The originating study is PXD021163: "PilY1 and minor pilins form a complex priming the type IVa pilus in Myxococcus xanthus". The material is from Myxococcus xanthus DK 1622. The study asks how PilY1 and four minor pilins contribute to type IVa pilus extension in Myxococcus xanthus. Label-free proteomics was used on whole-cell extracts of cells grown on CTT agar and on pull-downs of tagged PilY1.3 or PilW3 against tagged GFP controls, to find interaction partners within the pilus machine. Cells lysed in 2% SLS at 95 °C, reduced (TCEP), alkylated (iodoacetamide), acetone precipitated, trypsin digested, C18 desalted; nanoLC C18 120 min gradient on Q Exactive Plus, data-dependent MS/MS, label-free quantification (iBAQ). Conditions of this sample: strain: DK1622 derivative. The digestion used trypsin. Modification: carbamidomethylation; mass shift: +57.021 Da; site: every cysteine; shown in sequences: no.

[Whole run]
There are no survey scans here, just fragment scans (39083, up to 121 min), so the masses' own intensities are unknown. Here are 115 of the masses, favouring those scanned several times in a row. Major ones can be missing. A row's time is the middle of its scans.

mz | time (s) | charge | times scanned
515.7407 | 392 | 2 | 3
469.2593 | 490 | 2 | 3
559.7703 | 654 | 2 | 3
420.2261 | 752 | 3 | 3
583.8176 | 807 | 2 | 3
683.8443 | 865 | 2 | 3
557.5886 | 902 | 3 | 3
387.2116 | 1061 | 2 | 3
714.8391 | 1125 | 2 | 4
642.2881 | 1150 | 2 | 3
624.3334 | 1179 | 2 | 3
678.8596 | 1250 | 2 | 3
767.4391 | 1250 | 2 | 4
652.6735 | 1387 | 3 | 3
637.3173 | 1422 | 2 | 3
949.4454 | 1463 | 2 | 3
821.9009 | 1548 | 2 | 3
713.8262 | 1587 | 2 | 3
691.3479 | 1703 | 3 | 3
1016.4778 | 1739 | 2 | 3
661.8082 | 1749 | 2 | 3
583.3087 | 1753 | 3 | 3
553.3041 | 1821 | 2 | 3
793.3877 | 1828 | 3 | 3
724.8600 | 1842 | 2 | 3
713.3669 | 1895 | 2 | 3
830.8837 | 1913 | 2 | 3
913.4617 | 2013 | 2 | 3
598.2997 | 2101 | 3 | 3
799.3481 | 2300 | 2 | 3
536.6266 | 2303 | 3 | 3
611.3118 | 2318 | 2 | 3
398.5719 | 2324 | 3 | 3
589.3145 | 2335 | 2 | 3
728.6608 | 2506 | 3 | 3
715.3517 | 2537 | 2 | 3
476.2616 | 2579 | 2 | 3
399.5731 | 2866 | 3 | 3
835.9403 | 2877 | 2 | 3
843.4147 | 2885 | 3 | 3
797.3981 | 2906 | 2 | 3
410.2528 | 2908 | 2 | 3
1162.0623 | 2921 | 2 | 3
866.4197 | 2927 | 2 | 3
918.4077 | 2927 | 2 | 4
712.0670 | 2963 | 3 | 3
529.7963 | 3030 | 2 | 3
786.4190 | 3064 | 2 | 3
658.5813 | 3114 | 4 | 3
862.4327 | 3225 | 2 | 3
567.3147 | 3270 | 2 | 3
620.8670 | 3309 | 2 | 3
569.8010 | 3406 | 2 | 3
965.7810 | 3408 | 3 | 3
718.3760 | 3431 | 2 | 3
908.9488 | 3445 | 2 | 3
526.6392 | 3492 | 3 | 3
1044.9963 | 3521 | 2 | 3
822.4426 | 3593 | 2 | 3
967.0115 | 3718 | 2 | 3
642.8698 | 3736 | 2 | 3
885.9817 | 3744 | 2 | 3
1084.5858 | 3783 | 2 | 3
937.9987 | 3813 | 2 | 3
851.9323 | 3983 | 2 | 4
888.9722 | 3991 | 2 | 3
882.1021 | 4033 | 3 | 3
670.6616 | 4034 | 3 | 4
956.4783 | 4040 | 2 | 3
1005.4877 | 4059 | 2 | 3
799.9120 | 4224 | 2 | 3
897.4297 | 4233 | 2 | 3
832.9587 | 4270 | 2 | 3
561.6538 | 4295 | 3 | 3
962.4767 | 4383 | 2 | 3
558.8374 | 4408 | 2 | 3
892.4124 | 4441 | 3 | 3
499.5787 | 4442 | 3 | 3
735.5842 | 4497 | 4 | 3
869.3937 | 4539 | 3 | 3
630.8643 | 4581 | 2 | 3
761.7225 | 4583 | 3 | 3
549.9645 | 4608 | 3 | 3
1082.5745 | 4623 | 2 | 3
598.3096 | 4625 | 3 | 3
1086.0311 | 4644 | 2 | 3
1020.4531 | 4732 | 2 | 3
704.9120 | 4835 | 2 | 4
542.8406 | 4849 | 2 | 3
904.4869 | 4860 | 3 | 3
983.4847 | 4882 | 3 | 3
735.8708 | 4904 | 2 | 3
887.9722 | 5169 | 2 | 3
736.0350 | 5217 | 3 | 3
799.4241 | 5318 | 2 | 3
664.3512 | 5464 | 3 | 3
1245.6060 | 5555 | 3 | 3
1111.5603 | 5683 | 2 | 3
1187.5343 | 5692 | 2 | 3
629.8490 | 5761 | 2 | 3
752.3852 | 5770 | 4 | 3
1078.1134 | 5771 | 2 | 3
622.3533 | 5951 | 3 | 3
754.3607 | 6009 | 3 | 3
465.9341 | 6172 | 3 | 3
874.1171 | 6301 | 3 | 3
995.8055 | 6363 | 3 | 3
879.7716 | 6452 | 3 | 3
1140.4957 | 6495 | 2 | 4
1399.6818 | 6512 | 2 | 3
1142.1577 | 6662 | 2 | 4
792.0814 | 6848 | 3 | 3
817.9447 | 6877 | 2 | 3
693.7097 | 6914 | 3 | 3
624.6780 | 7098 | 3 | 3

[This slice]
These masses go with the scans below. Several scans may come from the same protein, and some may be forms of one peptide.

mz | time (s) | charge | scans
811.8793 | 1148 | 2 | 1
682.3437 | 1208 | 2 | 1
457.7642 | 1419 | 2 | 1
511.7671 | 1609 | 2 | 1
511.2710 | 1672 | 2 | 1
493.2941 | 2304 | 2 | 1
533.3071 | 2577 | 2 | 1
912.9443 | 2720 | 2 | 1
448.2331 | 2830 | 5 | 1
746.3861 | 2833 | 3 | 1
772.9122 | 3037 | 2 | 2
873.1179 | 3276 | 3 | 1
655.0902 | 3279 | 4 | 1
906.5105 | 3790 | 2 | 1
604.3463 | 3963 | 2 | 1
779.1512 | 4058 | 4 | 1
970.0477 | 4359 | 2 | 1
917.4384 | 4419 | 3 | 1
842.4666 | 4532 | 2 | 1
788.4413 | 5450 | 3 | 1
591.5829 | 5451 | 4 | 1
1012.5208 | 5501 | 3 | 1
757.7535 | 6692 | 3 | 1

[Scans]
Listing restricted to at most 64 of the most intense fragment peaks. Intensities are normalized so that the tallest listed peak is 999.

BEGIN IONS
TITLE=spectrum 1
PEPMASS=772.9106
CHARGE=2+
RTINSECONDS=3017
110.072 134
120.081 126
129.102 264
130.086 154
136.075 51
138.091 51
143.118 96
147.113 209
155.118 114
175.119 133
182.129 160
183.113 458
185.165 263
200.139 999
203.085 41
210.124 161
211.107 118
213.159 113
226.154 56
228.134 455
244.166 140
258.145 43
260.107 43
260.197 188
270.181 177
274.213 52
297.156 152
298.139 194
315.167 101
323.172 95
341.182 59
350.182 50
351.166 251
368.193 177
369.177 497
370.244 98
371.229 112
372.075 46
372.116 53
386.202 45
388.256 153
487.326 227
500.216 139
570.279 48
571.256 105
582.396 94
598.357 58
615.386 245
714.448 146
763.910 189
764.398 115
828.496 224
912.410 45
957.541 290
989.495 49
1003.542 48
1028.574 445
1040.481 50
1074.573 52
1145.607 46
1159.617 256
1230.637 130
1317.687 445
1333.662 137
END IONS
Assigned peaks:
  200.139 a_2+
  369.177 b_4-NH3+
  228.134 b_2+
  1028.574 y_9+
  1317.687 y_12+
  957.541 y_8+
  129.102 y_1-H2O+
  1159.617 y_10+
  615.386 y_5+
  487.326 y_4+
  828.496 y_7+
  147.113 y_1+
  298.139 b_3-NH3+
  763.910 parent-H2O++
  260.197 y_2+
  368.193 b_4-H2O+
  210.124 b_2-H2O+
  130.086 y_1-NH3+
  388.256 y_3+
  297.156 b_3-H2O+
  714.448 y_6+
  500.216 b_5-NH3+
  211.107 b_2-NH3+
  764.398 parent-NH3++
  371.229 y_3-NH3+
  571.256 b_6-NH3+
  315.167 b_3+
  370.244 y_3-H2O+
  598.357 y_5-NH3+
  1040.481 b_10-H2O+
  386.202 b_4+
  258.145 internal VSA
  203.085 internal AM
Best match: QVSAMAENVQVQLK - high
Source protein: Ribosomal silencing factor RsfS (rsfS, Q1DCX4)

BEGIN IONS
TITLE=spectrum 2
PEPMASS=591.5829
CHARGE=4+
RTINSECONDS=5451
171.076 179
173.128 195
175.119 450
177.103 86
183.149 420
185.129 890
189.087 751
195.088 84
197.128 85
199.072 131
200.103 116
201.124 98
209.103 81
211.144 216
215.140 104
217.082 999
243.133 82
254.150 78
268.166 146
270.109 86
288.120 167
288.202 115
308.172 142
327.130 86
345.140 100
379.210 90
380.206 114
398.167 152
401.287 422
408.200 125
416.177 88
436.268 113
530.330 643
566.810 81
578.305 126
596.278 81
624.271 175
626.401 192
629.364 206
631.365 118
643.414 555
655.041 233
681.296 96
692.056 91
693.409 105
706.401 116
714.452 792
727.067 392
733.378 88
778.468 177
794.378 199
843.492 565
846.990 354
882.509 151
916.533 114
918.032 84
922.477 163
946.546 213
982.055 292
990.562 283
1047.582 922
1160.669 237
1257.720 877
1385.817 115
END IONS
Assigned peaks:
  217.082 internal SE
  1047.582 y_9+
  185.129 b_2+
  1257.720 y_11+
  714.452 y_6+
  189.087 internal SE-CO
  530.330 y_4+
  843.492 y_7+
  643.414 y_5+
  175.119 y_1+
  401.287 y_3+
  183.149 internal PL-CO
  727.067 y_21+++
  846.990 y_15++
  982.055 y_19++
  990.562 y_8+
  1160.669 y_10+
  655.041 y_19+++
  211.144 internal PL
  946.546 y_18++
  629.364 y_11++
  173.128 internal LS-CO
  778.468 y_14++
  288.120 internal SEA
  882.509 y_16++
  268.166 internal PLG
  308.172 internal HGL
  199.072 internal SE-H2O
  631.365 y_18+++
  200.103 internal AGA
  288.202 y_2+
  1385.817 y_12+
  436.268 internal HGLK
  693.409 y_12++
  215.140 internal LE-CO
  345.140 internal SEAG
  201.124 internal LS
  379.210 internal AHGL
  270.109 internal SEA-H2O
  918.032 y_17++
  195.088 internal HG
  243.133 internal LE
  209.103 internal AH
  254.150 b_3-H2O+
Best match: ALSEAGAAHGLKPLGFEALELLR - high
Source protein: Glycine cleavage system T protein (gcvT, Q1CYQ7)

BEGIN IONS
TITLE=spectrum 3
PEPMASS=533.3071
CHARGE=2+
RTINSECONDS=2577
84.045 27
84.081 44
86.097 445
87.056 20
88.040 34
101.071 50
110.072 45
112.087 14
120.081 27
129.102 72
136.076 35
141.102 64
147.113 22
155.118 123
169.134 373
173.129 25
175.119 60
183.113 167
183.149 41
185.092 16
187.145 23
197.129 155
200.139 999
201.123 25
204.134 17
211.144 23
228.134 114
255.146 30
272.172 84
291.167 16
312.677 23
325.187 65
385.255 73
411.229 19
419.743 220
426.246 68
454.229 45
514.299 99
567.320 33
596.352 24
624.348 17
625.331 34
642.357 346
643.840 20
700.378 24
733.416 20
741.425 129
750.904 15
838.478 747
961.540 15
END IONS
Assigned peaks:
  200.139 a_2+
  838.478 y_7+
  86.097 imm L/I
  169.134 internal PV-CO
  642.357 y_5+
  419.743 y_7++
  197.129 internal PV
  741.425 y_6+
  228.134 b_2+
  514.299 y_4+
  272.172 y_2+
  385.255 y_3+
  325.187 b_3+
  175.119 y_1+
  101.071 imm Q
  454.229 internal PVQE
  183.149 internal IP-CO
  625.331 y_5-NH3+
  255.146 y_2-NH3+
  84.045 imm E-H2O
  312.677 y_5-H2O++
  211.144 internal IP
  87.056 a_1+
  411.229 y_7-NH3++
  624.348 y_5-H2O+
  112.087 imm R-NH3
Best match: NIPVQELPR - high
Source protein: Rhodanese domain protein (MXAN_0199, Q1DFU2)

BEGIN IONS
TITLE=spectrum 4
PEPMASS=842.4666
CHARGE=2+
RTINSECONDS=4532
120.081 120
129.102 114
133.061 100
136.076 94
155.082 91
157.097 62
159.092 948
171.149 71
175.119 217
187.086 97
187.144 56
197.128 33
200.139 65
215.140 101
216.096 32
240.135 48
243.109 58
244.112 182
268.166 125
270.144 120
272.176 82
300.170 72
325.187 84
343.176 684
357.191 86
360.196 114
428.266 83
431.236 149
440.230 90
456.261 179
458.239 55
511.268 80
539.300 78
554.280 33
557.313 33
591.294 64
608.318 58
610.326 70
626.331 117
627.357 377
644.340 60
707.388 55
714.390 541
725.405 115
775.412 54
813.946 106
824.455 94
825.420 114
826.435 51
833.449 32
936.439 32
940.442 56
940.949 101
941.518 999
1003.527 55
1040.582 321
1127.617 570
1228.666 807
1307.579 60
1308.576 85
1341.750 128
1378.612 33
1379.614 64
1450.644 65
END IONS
Assigned peaks:
  941.518 y_9+
  159.092 imm W
  1228.666 y_12+
  343.176 b_3+
  1127.617 y_11+
  714.390 y_7+
  627.357 y_6+
  1040.582 y_10+
  175.119 y_1+
  456.261 b_4+
  431.236 y_4+
  1341.750 y_13+
  268.166 internal PVA
  626.331 b_6-H2O+
  725.405 b_7-H2O+
  360.196 y_3+
  825.420 y_8-NH3+
  129.102 a_2+
  215.140 internal LT
  357.191 internal GWL
  325.187 internal PVAG
  428.266 a_4+
  272.176 internal WL-CO
  539.300 b_5-H2O+
  300.170 internal WL
  610.326 y_6-NH3+
  157.097 b_2+
  644.340 b_6+
  187.144 internal LT-CO
  458.239 internal GWLT
  557.313 b_5+
  197.128 internal PV
  216.096 internal QS
Best match: VGWLTSVVQSPVAGQR - high
Source protein: Glycine cleavage system T protein (gcvT, Q1CYQ7)

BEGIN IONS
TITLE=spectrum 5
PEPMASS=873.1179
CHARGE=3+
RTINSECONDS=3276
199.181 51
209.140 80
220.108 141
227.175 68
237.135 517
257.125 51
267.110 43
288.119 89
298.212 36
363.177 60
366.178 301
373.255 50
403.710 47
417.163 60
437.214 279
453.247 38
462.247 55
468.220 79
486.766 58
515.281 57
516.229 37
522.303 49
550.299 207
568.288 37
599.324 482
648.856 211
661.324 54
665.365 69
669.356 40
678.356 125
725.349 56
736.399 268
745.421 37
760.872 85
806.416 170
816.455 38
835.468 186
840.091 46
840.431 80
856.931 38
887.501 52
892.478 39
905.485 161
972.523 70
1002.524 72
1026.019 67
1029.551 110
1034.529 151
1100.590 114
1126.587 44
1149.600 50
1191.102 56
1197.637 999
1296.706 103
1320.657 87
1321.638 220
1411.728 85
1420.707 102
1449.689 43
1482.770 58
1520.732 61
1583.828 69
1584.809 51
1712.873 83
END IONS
Assigned peaks:
  1197.637 y_11+
  237.135 b_2+
  599.324 y_11++
  366.178 b_3+
  437.214 b_4+
  736.399 y_6+
  1321.638 b_12+
  648.856 y_12++
  550.299 b_5+
  835.468 y_7+
  806.416 b_7+
  905.485 b_8+
  1034.529 b_9+
  678.356 b_6+
  1100.590 y_10+
  1029.551 y_9+
  1296.706 y_12+
  1420.707 b_13+
  288.119 internal TAD
  1411.728 y_13+
  1712.873 y_16+
  209.140 a_2+
  840.431 y_23+++ isotope
  972.523 y_8+
  1583.828 y_15+
  665.365 y_5+
  1026.019 y_19-NH3++
  363.177 internal PAGH
  417.163 internal ETAD
  486.766 y_8++
  1482.770 y_14+
  515.281 y_9++
  1191.102 y_22++
  462.247 internal PAGHV
  661.324 b_12++
  257.125 internal QQ
  373.255 y_3+
  522.303 a_5+
  403.710 b_7++
  840.091 y_23+++
  1126.587 y_21++
  267.110 internal HE
  856.931 y_16++
  453.247 b_8++
  568.288 b_10++
Best match: VHEAIQQVETADVPAGHVAYEVVR - high
Source protein: Protein GrpE (grpE, P95333)

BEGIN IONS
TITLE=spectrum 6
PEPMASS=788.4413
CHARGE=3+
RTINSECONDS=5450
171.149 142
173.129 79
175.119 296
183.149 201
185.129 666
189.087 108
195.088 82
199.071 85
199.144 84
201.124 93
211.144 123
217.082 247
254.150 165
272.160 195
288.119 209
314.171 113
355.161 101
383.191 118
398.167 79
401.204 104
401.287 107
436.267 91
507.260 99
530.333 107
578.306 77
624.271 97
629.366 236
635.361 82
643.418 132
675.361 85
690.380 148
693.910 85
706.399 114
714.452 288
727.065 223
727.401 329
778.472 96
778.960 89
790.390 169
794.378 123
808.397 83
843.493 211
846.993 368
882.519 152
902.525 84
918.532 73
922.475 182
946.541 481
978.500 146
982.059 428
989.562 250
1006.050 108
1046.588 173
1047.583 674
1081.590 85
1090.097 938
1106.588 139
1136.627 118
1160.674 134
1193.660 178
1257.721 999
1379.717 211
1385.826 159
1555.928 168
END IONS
Same neutral mass as scan 2, at another charge and at about the same time. Shared peaks include scan 2's y_11++, y_12+, y_14++, y_15++, y_16++, y_18++, y_19++ and y_21+++.
Assigned peaks:
  1257.721 y_11+
  1090.097 y_21++
  1047.583 y_9+
  185.129 b_2+
  946.541 y_18++
  982.059 y_19++
  846.993 y_15++
  727.401 y_21+++ isotope
  175.119 y_1+
  714.452 y_6+
  217.082 internal SE
  629.366 y_11++
  727.065 y_21+++
  843.493 y_7+
  288.119 internal SEA
  183.149 internal PL-CO
  272.160 b_3+
  1046.588 y_20++
  790.390 b_9-H2O+
  1555.928 y_14+
  254.150 b_3-H2O+
  1385.826 y_12+
  882.519 y_16++
  978.500 b_11+
  1106.588 b_12+
  1160.674 y_10+
  643.418 y_5+
  211.144 internal PL
  383.191 b_4-H2O+
  314.171 internal EAL
  189.087 internal SE-CO
  401.287 y_3+
  530.333 y_4+
  401.204 b_4+
  778.472 y_14++
  201.124 internal LS
  436.267 internal HGLK
  199.071 internal SE-H2O
  1081.590 y_21-NH3++
  808.397 b_9+
  195.088 internal HG
  173.129 internal LS-CO
Best match: ALSEAGAAHGLKPLGFEALELLR - high
Source protein: Glycine cleavage system T protein (gcvT, Q1CYQ7)

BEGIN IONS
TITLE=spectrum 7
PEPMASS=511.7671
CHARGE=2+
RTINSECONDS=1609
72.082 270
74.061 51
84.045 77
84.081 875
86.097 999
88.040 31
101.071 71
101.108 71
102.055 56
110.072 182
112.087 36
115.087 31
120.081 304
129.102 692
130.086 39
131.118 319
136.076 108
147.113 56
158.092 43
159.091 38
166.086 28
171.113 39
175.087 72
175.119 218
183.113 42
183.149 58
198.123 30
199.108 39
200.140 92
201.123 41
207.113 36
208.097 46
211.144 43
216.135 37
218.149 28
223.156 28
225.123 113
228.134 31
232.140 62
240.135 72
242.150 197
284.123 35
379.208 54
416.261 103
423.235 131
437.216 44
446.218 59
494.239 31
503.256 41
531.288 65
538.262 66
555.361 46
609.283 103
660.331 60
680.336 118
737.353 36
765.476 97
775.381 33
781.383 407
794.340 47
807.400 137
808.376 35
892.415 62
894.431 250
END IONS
Assigned peaks:
  86.097 imm L/I
  84.081 imm K-NH3
  120.081 imm F
  894.431 y_8+
  175.119 y_1+
  242.150 internal ALG
  807.400 y_7+
  416.261 y_4+
  84.045 imm E-H2O
  101.108 a_1+
  531.288 y_5+
  232.140 y_2+
  660.331 y_6+
  102.055 imm E
  158.092 y_1-NH3+
  503.256 parent-NH3++
  199.108 b_2-NH3+
  216.135 b_2+
  112.087 imm R-NH3
  88.040 imm D
  198.123 b_2-H2O+
Best match: KSFEDALGR - high
Source protein: Protein GrpE (grpE, P95333)

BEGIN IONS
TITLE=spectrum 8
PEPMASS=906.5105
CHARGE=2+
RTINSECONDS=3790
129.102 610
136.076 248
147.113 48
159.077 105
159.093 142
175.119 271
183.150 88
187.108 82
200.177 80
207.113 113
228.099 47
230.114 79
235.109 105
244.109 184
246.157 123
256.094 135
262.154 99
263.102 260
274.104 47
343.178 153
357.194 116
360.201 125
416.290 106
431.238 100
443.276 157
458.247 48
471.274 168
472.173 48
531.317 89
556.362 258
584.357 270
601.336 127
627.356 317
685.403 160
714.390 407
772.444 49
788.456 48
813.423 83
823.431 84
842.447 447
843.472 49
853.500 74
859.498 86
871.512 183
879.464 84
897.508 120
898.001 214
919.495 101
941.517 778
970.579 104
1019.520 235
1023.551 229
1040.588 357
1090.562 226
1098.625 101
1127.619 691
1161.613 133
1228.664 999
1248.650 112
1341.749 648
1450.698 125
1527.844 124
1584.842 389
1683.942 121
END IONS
Against scan 4, this peptide measures about 128.09 Da heavier. Recurring here: scan 4's y_4+, y_6+, y_7+, y_9+, y_10+, y_11+, y_12+ and y_13+. Shifted by that mass: that scan's b_3+ to 471.274 (b_4+ here), b_4+ to 584.357 (b_5+ here), b_5+ to 685.403 (b_6+ here), b_6+ to 772.444 (b_7+ here).
Assigned peaks:
  1228.664 y_12+
  941.517 y_9+
  1127.619 y_11+
  1341.749 y_13+
  842.447 y_8+
  714.390 y_7+
  1584.842 y_15+
  1040.588 y_10+
  627.356 y_6+
  175.119 y_1+
  584.357 b_5+
  556.362 a_5+
  1023.551 y_10-NH3+
  898.001 parent-NH3++
  244.109 internal GW
  871.512 b_8+
  471.274 b_4+
  685.403 b_6+
  443.276 a_4+
  343.178 y_3-NH3+
  159.093 imm W
  360.201 y_3+
  1527.844 y_14+
  1683.942 y_16+
  897.508 parent-H2O++
  357.194 internal GWL
  970.579 b_9+
  1098.625 b_10+
  431.238 y_4+
  187.108 internal SV
  200.177 a_2+
  853.500 b_8-H2O+
  772.444 b_7+
Best match: KVGWLTSVVQSPVAGQR - high
Source protein: Glycine cleavage system T protein (gcvT, Q1CYQ7)
Likely interfering peptide: FDVSDSAACASAVDGIVK (2+, m/z 906.43): y_1+ 147.113, b_2+ 263.102, y_4+ 416.290, y_5+ 531.317, y_8+ 788.456, y_10+ 1019.520, y_11+ 1090.562

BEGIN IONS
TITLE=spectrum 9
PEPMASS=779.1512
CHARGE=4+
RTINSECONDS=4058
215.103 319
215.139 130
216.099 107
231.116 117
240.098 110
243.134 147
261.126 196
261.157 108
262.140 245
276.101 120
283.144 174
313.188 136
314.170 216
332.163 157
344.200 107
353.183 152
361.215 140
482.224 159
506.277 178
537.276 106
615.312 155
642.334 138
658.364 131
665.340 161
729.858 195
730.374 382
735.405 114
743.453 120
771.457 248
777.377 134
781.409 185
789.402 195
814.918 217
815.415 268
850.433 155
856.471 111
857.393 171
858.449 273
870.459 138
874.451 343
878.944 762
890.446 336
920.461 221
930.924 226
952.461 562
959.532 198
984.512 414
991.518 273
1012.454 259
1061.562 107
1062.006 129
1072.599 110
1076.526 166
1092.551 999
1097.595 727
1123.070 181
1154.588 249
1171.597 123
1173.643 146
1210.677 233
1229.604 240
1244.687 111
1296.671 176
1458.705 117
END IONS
Assigned peaks: no ion series assigned
Best match: none found

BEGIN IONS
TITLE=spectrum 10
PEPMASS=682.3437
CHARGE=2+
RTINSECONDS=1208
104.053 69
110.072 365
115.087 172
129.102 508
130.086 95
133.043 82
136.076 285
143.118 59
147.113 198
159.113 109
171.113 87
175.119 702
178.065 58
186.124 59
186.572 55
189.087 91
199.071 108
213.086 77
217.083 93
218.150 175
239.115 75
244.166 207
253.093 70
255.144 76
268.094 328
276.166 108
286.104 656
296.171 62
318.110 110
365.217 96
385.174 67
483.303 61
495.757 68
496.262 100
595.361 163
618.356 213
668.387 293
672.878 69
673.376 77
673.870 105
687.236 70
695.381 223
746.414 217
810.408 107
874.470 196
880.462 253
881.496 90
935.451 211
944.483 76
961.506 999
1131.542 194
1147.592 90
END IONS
Assigned peaks:
  961.506 y_8+
  175.119 y_1+
  286.104 b_3-H2O+
  746.414 y_6+
  618.356 y_5+
  874.470 y_7+
  276.166 y_2+
  199.071 b_2-H2O+
  217.083 b_2+
  189.087 a_2+
  1147.592 y_10+
  944.483 y_8-NH3+
  385.174 b_4-H2O+
Best match: DTSVSQQTQLTR - high
Source protein: Transcriptional regulator, GntR family (MXAN_1746, Q1DBH7)

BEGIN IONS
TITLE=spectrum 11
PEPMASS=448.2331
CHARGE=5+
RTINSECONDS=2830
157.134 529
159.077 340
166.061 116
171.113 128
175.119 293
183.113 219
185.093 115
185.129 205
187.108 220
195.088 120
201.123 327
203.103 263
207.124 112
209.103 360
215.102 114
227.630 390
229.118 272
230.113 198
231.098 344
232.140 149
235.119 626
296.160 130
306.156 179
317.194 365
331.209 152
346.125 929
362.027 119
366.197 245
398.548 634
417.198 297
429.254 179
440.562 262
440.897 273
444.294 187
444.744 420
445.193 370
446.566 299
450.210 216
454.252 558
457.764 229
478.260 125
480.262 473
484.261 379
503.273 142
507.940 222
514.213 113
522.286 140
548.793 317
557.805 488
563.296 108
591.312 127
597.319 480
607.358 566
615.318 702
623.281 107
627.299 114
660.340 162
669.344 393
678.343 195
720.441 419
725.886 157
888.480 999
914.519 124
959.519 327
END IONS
Assigned peaks:
  888.480 y_8+
  346.125 b_3+
  398.548 y_11+++
  235.119 internal PH
  454.252 y_4+
  157.134 internal AL-CO
  597.319 y_11++
  480.262 y_9++
  444.744 y_8++
  669.344 y_13++
  227.630 y_4++
  484.261 y_14+++
  445.193 b_4+
  317.194 y_3+
  209.103 internal HA
  231.098 b_2+
  159.077 internal SA
  201.123 internal LS
  959.519 y_9+
  548.793 y_10++
  446.566 y_13+++
  417.198 a_4+
  175.119 y_1+
  203.103 a_2+
  366.197 y_10+++
  507.940 y_15+++
  187.108 internal DV-CO
  183.113 internal LS-H2O
  185.129 internal AL
  230.113 internal SAA
  678.343 y_6+
  306.156 internal PHA
  725.886 y_14++
  296.160 y_5++
  171.113 internal LG
  591.312 y_5+
  185.093 internal SP
  215.102 internal DV
  627.299 b_6-H2O+
  207.124 internal PH-CO
Best match: TEDVLSAALGSPHAPLSHHAAR - high
Source protein: Glycine cleavage system T protein (gcvT, Q1CYQ7)

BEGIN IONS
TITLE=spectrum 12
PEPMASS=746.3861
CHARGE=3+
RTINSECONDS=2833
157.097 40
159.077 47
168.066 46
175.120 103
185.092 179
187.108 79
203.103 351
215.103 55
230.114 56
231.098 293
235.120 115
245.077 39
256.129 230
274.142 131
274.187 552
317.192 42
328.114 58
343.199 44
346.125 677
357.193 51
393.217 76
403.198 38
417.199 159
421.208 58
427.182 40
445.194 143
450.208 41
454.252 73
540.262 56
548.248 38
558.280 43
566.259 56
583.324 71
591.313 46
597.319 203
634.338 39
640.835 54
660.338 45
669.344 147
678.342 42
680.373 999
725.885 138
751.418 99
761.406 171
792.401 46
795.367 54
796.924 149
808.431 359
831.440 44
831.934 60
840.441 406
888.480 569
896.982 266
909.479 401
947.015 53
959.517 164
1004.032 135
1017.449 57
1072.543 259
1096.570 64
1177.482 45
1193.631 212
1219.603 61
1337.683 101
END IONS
The same neutral mass as scan 11, in a different charge state and at about the same time. Recurring here: that scan's y_4+, y_5+, y_6+, y_8+, y_9+, y_11++, y_13++ and y_14++.
Assigned peaks:
  346.125 b_3+
  888.480 y_8+
  840.441 y_17++
  203.103 a_2+
  231.098 b_2+
  896.982 y_18++
  1193.631 y_11+
  597.319 y_11++
  185.092 internal SP
  761.406 y_15++
  959.517 y_9+
  417.199 a_4+
  796.924 y_16++
  669.344 y_13++
  445.194 b_4+
  725.885 y_14++
  1004.032 y_20++
  235.120 internal PH
  175.120 y_1+
  1337.683 y_13+
  187.108 internal DV-CO
  454.252 y_4+
  1096.570 y_10+
  831.934 y_17-NH3++
  328.114 b_3-H2O+
  540.262 b_5-H2O+
  230.114 internal SAA
  215.103 internal DV
  640.835 y_12++
  159.077 internal SA
  591.313 y_5+
  660.338 y_6-H2O+
  831.440 y_17-H2O++
  343.199 internal LSAA
  558.280 b_5+
  678.342 y_6+
  317.192 y_3+
  157.097 internal SP-CO
  427.182 b_4-H2O+
  245.077 internal ED
Best match: TEDVLSAALGSPHAPLSHHAAR - high
Source protein: Glycine cleavage system T protein (gcvT, Q1CYQ7)
Likely interfering peptide: TTAFYTGAPPPDVR (2+, m/z 746.88): b_3+ 274.142, y_2+ 274.187, b_4+ 421.208, y_5+ 583.324, y_6+ 680.373, y_8+ 808.431, y_9+ 909.479, y_10+ 1072.543, y_11+ 1219.603

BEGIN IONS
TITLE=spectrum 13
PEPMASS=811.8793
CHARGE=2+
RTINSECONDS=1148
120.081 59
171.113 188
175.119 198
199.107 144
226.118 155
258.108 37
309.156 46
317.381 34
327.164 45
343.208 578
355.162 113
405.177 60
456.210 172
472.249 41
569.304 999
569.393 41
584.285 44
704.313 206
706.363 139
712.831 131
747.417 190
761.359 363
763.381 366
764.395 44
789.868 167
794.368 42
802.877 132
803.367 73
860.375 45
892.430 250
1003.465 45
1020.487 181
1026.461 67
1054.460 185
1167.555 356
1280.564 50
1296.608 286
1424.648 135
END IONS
Assigned peaks:
  569.304 y_5+
  343.208 y_3+
  763.381 y_7+
  761.359 y_13++
  1167.555 y_10+
  1296.608 y_11+
  892.430 y_8+
  704.313 y_12-NH3++
  175.119 y_1+
  171.113 a_2+
  1054.460 b_9+
  1020.487 y_9+
  456.210 b_4+
  226.118 internal PQ
  199.107 b_2+
  706.363 y_6+
  1424.648 y_12+
  802.877 parent-H2O++
  712.831 y_12++
  355.162 internal PQE
  803.367 parent-NH3++
  1026.461 a_9+
  405.177 internal QEF
  120.081 imm F
  1280.564 b_11+
  309.156 b_3-H2O+
  327.164 b_3+
  1003.465 y_9-NH3+
  860.375 b_7+
  584.285 y_10++
  472.249 y_4+
  258.108 internal QE
Best match: TPQEFQEGHPEPAR - high
Source protein: Rhodanese domain protein (MXAN_0199, Q1DFU2)

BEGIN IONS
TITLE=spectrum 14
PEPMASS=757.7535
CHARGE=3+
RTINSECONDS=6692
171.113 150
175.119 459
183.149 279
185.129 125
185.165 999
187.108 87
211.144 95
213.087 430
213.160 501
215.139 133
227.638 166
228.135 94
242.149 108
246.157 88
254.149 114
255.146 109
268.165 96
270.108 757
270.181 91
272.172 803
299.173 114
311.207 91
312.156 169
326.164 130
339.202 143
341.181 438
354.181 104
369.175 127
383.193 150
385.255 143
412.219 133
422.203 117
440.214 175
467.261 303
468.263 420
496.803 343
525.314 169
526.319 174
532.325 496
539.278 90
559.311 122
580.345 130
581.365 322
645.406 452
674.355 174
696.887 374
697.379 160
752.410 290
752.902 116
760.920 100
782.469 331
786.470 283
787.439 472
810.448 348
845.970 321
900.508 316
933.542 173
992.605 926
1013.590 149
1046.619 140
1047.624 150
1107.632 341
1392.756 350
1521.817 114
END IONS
Assigned peaks: no ion series assigned
Best match: no reliable match

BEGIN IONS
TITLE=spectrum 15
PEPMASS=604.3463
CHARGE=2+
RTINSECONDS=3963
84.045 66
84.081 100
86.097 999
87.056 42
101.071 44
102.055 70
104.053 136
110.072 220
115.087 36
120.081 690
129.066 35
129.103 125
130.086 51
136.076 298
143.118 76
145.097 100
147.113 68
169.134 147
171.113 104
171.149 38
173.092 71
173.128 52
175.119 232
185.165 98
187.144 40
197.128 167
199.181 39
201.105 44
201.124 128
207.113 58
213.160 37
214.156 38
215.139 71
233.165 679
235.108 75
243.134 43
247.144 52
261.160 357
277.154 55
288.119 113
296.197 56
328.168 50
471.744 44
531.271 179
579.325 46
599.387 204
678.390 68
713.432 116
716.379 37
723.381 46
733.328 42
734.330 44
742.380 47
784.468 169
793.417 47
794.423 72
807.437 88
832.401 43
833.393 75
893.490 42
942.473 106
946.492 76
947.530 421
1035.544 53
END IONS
Assigned peaks:
  86.097 imm L/I
  120.081 imm F
  233.165 a_2+
  947.530 y_8+
  261.160 b_2+
  136.076 imm Y
  175.119 y_1+
  599.387 y_5+
  784.468 y_7+
  197.128 internal TL-H2O
  713.432 y_6+
  235.108 internal YA
  215.139 internal TL
  207.113 internal YA-CO
  277.154 internal IY
  87.056 imm N
  187.144 internal TL-CO
Best match: FIYANPTLLR - high
Source protein: histidine kinase (MXAN_0095, Q1DG45)
Likely interfering peptide: TADIEAVLGYR (2+, m/z 604.32): b_2+ 173.092, b_3+ 288.119, y_6+ 678.390, y_7+ 807.437, y_9+ 1035.544

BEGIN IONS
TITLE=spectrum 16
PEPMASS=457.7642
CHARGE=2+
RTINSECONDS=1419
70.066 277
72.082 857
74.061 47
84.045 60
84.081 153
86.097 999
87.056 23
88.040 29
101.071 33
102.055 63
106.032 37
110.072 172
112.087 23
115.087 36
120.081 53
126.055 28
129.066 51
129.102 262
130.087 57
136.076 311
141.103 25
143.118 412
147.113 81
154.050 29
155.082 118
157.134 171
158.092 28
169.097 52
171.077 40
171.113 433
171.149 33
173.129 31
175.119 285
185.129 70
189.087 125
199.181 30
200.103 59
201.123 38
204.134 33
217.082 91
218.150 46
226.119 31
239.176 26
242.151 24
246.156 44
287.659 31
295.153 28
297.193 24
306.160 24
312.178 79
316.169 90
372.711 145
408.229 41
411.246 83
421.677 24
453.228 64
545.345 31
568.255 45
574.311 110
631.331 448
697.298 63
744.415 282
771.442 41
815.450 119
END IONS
Assigned peaks:
  86.097 imm L/I
  72.082 imm V
  631.331 y_5+
  171.113 b_2+
  143.118 a_2+
  136.076 imm Y
  175.119 y_1+
  744.415 y_6+
  110.072 imm H
  157.134 internal AL-CO
  372.711 y_6++
  815.450 y_7+
  574.311 y_4+
  316.169 y_5++
  411.246 y_3+
  312.178 y_2+
  185.129 internal AL
  408.229 y_7++
  287.659 y_4++
  295.153 y_2-NH3+
  158.092 y_1-NH3+
  242.151 internal ALG
  112.087 imm R-NH3
Best match: VALGYVHR - high
Source protein: Glycine cleavage system T protein (gcvT, Q1CYQ7)

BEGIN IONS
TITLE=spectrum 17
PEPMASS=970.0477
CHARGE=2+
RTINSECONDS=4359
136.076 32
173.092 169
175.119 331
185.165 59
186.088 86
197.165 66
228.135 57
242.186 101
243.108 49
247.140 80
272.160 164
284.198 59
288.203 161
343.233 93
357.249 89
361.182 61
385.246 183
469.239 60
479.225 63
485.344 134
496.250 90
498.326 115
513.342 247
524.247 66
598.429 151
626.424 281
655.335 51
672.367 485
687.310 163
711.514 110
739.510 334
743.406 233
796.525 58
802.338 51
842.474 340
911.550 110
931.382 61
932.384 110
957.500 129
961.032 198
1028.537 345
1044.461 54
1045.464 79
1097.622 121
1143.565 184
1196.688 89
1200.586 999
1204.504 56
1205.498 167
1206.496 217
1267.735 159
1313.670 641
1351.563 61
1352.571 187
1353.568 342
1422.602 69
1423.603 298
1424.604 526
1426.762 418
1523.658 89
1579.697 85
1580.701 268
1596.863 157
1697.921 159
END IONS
Assigned peaks:
  1200.586 y_12+
  1313.670 y_13+
  672.367 y_6+
  1426.762 y_14+
  1028.537 y_10+
  842.474 y_8+
  739.510 b_7+
  175.119 y_1+
  626.424 b_6+
  513.342 b_5+
  743.406 y_7+
  1143.565 y_11+
  385.246 internal LTGL
  272.160 internal LTG
  288.203 y_2+
  1697.921 y_17+
  1267.735 b_13+
  1596.863 y_16+
  598.429 a_6+
  485.344 a_5+
  957.500 y_9+
  1097.622 b_11+
  711.514 a_7+
  911.550 b_9+
  242.186 b_2+
  343.233 b_3+
  1196.688 b_12+
  284.198 internal GLL
  796.525 b_8+
  655.335 y_6-NH3+
Best match: KLTGLLLGDADVAPGTELR - high
Source protein: Glycine cleavage system T protein (gcvT, Q1CYQ7)

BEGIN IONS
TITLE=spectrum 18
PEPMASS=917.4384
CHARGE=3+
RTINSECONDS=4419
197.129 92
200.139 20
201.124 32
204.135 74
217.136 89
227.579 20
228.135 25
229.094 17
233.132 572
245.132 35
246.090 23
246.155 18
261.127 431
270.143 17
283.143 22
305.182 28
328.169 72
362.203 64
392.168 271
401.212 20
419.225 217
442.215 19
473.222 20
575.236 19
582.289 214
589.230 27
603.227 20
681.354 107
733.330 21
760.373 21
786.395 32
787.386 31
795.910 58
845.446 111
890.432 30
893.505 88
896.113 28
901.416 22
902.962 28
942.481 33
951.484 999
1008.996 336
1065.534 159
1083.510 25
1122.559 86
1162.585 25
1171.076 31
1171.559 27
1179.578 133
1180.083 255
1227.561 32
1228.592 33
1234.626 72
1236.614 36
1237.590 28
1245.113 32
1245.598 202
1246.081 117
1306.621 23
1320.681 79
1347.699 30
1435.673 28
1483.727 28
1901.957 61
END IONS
Assigned peaks: no ion series assigned
Best match: unknown

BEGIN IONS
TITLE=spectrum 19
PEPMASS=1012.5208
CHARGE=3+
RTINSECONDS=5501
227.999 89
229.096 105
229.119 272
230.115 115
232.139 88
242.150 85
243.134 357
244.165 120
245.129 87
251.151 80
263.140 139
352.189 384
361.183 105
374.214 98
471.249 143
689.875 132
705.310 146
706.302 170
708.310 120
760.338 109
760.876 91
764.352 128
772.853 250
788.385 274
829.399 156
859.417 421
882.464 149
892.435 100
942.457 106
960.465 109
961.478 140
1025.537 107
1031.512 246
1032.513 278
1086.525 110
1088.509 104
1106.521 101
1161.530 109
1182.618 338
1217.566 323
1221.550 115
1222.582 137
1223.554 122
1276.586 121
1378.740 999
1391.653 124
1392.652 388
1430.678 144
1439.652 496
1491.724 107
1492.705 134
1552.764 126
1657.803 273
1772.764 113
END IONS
Assigned peaks:
  1378.740 y_14+
  859.417 b_8+
  1182.618 y_12+
  1217.566 b_11+
  1657.803 b_15+
  772.853 b_14++
  829.399 b_15++
  882.464 y_8+
  1430.678 b_13+
  689.875 y_14++
  764.352 b_14-NH3++
  230.115 internal GTA
  960.465 b_9+
  760.338 b_7+
  942.457 b_9-H2O+
  1088.509 b_10+
Best match: ASYLHGMVTQEVNNLPVGTAAYAAMVTVK - fairly high
Source protein: Glycine cleavage system T protein (gcvT, Q1CYQ7)

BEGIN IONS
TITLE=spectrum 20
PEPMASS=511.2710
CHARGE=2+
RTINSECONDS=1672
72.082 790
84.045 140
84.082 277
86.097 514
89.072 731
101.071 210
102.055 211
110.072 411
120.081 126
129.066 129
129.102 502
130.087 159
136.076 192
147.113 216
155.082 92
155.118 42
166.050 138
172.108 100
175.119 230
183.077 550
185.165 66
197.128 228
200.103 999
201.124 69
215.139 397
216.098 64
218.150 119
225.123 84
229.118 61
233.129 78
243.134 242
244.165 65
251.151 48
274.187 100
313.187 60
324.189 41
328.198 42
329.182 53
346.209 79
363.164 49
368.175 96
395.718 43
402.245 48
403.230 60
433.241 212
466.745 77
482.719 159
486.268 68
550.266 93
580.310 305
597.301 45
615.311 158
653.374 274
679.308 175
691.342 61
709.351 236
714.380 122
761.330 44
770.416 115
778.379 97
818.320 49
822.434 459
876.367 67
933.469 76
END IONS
Assigned peaks:
  200.103 b_2+
  183.077 b_2-NH3+
  86.097 imm L/I
  129.102 y_1-H2O+
  822.434 y_7+
  580.310 y_5+
  84.082 imm K-NH3
  709.351 y_6+
  147.113 y_1+
  433.241 y_4+
  102.055 imm E
  101.071 imm Q
  130.087 y_1-NH3+
  84.045 imm E-H2O
  120.081 imm F
  218.150 y_2+
  172.108 a_2+
  346.209 y_3+
  466.745 y_8-H2O++
  933.469 y_8-NH3+
  201.124 y_2-NH3+
  691.342 y_6-H2O+
  313.187 b_3+
  329.182 y_3-NH3+
  363.164 internal FSQ
  328.198 y_3-H2O+
Best match: AQLEFSQAK - high
Source protein: Protein GrpE (grpE, P95333)
Likely interfering peptide: ELVEM(+15.99)EVR (2+, m/z 510.76): y_1+ 175.119, b_2+ 243.134, y_2+ 274.187, y_3+ 403.230, y_4+ 550.266, y_5+ 679.308, y_6+ 778.379

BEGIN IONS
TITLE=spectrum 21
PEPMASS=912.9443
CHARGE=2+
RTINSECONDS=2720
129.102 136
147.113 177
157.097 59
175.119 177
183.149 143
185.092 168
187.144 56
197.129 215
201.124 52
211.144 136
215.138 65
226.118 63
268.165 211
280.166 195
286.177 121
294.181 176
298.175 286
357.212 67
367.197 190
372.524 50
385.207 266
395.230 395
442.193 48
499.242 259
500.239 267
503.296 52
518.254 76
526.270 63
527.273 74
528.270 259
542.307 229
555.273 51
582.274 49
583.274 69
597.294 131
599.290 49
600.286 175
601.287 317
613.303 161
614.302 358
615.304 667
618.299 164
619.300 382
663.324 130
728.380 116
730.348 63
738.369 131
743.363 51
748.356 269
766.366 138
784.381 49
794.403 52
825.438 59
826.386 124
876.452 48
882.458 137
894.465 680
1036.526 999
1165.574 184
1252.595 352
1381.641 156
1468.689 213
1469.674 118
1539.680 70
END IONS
Assigned peaks:
  1036.526 y_8+
  1252.595 y_10+
  197.129 b_2-H2O+
  1468.689 y_12+
  268.165 b_3-H2O+
  1165.574 y_9+
  175.119 y_1+
  618.299 y_10-NH3++
  1381.641 y_11+
  663.324 y_5+
  826.386 y_6+
  286.177 b_3+
  1539.680 y_13+
  357.212 b_4+
  215.138 b_2+
  187.144 a_2+
  503.296 y_4+
  555.273 b_6-H2O+
Best match: ITAASESEPLYCTVQR - high
Source protein: histidine kinase (MXAN_0095, Q1DG45)

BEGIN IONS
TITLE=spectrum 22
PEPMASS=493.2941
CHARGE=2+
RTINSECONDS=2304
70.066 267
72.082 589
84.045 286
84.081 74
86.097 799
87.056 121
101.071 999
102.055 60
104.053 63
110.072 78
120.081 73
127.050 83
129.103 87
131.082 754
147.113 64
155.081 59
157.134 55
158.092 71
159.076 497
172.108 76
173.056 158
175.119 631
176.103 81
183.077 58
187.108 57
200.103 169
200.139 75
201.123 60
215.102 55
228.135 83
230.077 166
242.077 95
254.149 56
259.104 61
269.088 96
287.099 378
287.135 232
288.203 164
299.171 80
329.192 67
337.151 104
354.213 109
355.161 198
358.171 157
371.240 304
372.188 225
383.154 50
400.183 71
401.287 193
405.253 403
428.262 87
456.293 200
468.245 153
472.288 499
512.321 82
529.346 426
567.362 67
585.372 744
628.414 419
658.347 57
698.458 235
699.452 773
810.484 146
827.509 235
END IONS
Assigned peaks:
  101.071 imm Q
  86.097 imm L/I
  699.452 y_6+
  131.082 a_2+
  175.119 y_1+
  72.082 imm V
  159.076 b_2+
  529.346 y_4+
  628.414 y_5+
  84.045 imm Q-NH3
  827.509 y_7+
  287.135 b_3+
  401.287 y_3+
  200.103 internal AQ
  288.203 y_2+
  358.171 b_4+
  810.484 y_7-NH3+
  228.135 internal VQ
  512.321 y_4-NH3+
  299.171 internal QAV
  172.108 internal AQ-CO
  200.139 internal VQ-CO
  158.092 y_1-NH3+
Best match: SAQAVQLLR - high
Source protein: Rhodanese domain protein (MXAN_0199, Q1DFU2)

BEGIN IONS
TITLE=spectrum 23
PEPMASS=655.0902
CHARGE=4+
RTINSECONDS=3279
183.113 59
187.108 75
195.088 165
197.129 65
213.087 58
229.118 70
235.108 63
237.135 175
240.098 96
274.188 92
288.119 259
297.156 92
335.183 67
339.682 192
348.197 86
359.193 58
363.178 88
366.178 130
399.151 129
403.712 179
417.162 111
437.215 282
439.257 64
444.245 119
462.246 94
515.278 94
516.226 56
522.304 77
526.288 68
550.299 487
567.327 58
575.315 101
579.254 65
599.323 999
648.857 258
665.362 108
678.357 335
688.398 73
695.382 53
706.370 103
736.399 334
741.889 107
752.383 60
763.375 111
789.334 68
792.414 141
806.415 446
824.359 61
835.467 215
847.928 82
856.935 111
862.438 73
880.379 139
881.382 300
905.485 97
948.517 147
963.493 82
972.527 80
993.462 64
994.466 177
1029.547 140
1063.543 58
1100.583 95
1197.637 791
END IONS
Same neutral mass as scan 5, in a different charge state and at about the same time. Shared peaks include that scan's y_8+, y_9+, y_9++, y_10+, y_11+, y_11++, y_12++ and y_16++.
Assigned peaks:
  599.323 y_11++
  1197.637 y_11+
  550.299 b_5+
  806.415 b_7+
  678.357 b_6+
  736.399 y_6+
  437.215 b_4+
  288.119 internal TAD
  648.857 y_12++
  835.467 y_7+
  339.682 b_6++
  403.712 b_7++
  237.135 b_2+
  195.088 internal GH
  792.414 y_15++
  1029.547 y_9+
  366.178 b_3+
  444.245 b_8-H2O++
  856.935 y_16++
  417.162 internal ETAD
  665.362 y_5+
  741.889 y_14++
  706.370 y_13++
  905.485 b_8+
  1100.583 y_10+
  462.246 internal PAGHV
  515.278 y_9++
  274.188 y_2+
  363.178 internal PAGH
  847.928 y_16-H2O++
  972.527 y_8+
  522.304 a_5+
  229.118 internal VE
  197.129 internal VP
  235.108 internal AY
Best match: VHEAIQQVETADVPAGHVAYEVVR - high
Source protein: Protein GrpE (grpE, P95333)

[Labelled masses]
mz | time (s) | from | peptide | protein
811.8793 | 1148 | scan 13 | TPQEFQEGHPEPAR | Rhodanese domain protein (Q1DFU2)
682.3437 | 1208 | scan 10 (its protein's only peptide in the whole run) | DTSVSQQTQLTR | Transcriptional regulator, GntR family (Q1DBH7) (rests on one peptide)
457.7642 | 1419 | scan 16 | VALGYVHR | gcvT
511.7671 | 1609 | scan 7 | KSFEDALGR | grpE
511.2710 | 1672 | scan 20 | AQLEFSQAK | grpE
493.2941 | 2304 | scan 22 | SAQAVQLLR | Rhodanese domain protein (Q1DFU2)
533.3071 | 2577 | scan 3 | NIPVQELPR | Rhodanese domain protein (Q1DFU2)
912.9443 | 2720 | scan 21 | ITAASESEPLYCTVQR | histidine kinase (Q1DG45)
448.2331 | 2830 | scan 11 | TEDVLSAALGSPHAPLSHHAAR | gcvT
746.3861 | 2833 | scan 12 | TEDVLSAALGSPHAPLSHHAAR | gcvT
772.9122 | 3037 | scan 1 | QVSAMAENVQVQLK | rsfS
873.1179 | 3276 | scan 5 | VHEAIQQVETADVPAGHVAYEVVR | grpE
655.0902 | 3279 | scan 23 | VHEAIQQVETADVPAGHVAYEVVR | grpE
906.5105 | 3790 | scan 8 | KVGWLTSVVQSPVAGQR | gcvT
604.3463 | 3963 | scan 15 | FIYANPTLLR | histidine kinase (Q1DG45)
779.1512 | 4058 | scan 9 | unassigned | -
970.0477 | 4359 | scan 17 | KLTGLLLGDADVAPGTELR | gcvT
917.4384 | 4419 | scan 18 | unassigned | -
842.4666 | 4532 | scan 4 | VGWLTSVVQSPVAGQR | gcvT
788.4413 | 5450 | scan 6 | ALSEAGAAHGLKPLGFEALELLR | gcvT
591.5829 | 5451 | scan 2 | ALSEAGAAHGLKPLGFEALELLR | gcvT
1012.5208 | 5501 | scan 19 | ASYLHGMVTQEVNNLPVGTAAYAAMVTVK | gcvT
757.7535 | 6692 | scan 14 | unassigned | -

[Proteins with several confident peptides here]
- Scans 2, 4, 6, 8, 11, 12, 16, 17 and 19: 7 peptides of Glycine cleavage system T protein (gcvT, Q1CYQ7). These scans cover residues 62-90, 150-171, 208-230, 282-300 and 305-329 of its 356 residues.
- Scans 3, 13 and 22: 3 peptides of Rhodanese domain protein (MXAN_0199, Q1DFU2). These scans cover residues 25-47 and 69-77 of its 93 residues.
- Scans 5, 7, 20 and 23: 3 peptides of Protein GrpE (grpE, P95333). These scans cover residues 53-61, 148-156 and 173-196 of its 255 residues.
- Scans 15 and 21: 2 peptides of histidine kinase (MXAN_0095, Q1DG45). These scans cover residues 102-117 and 277-286 of its 768 residues.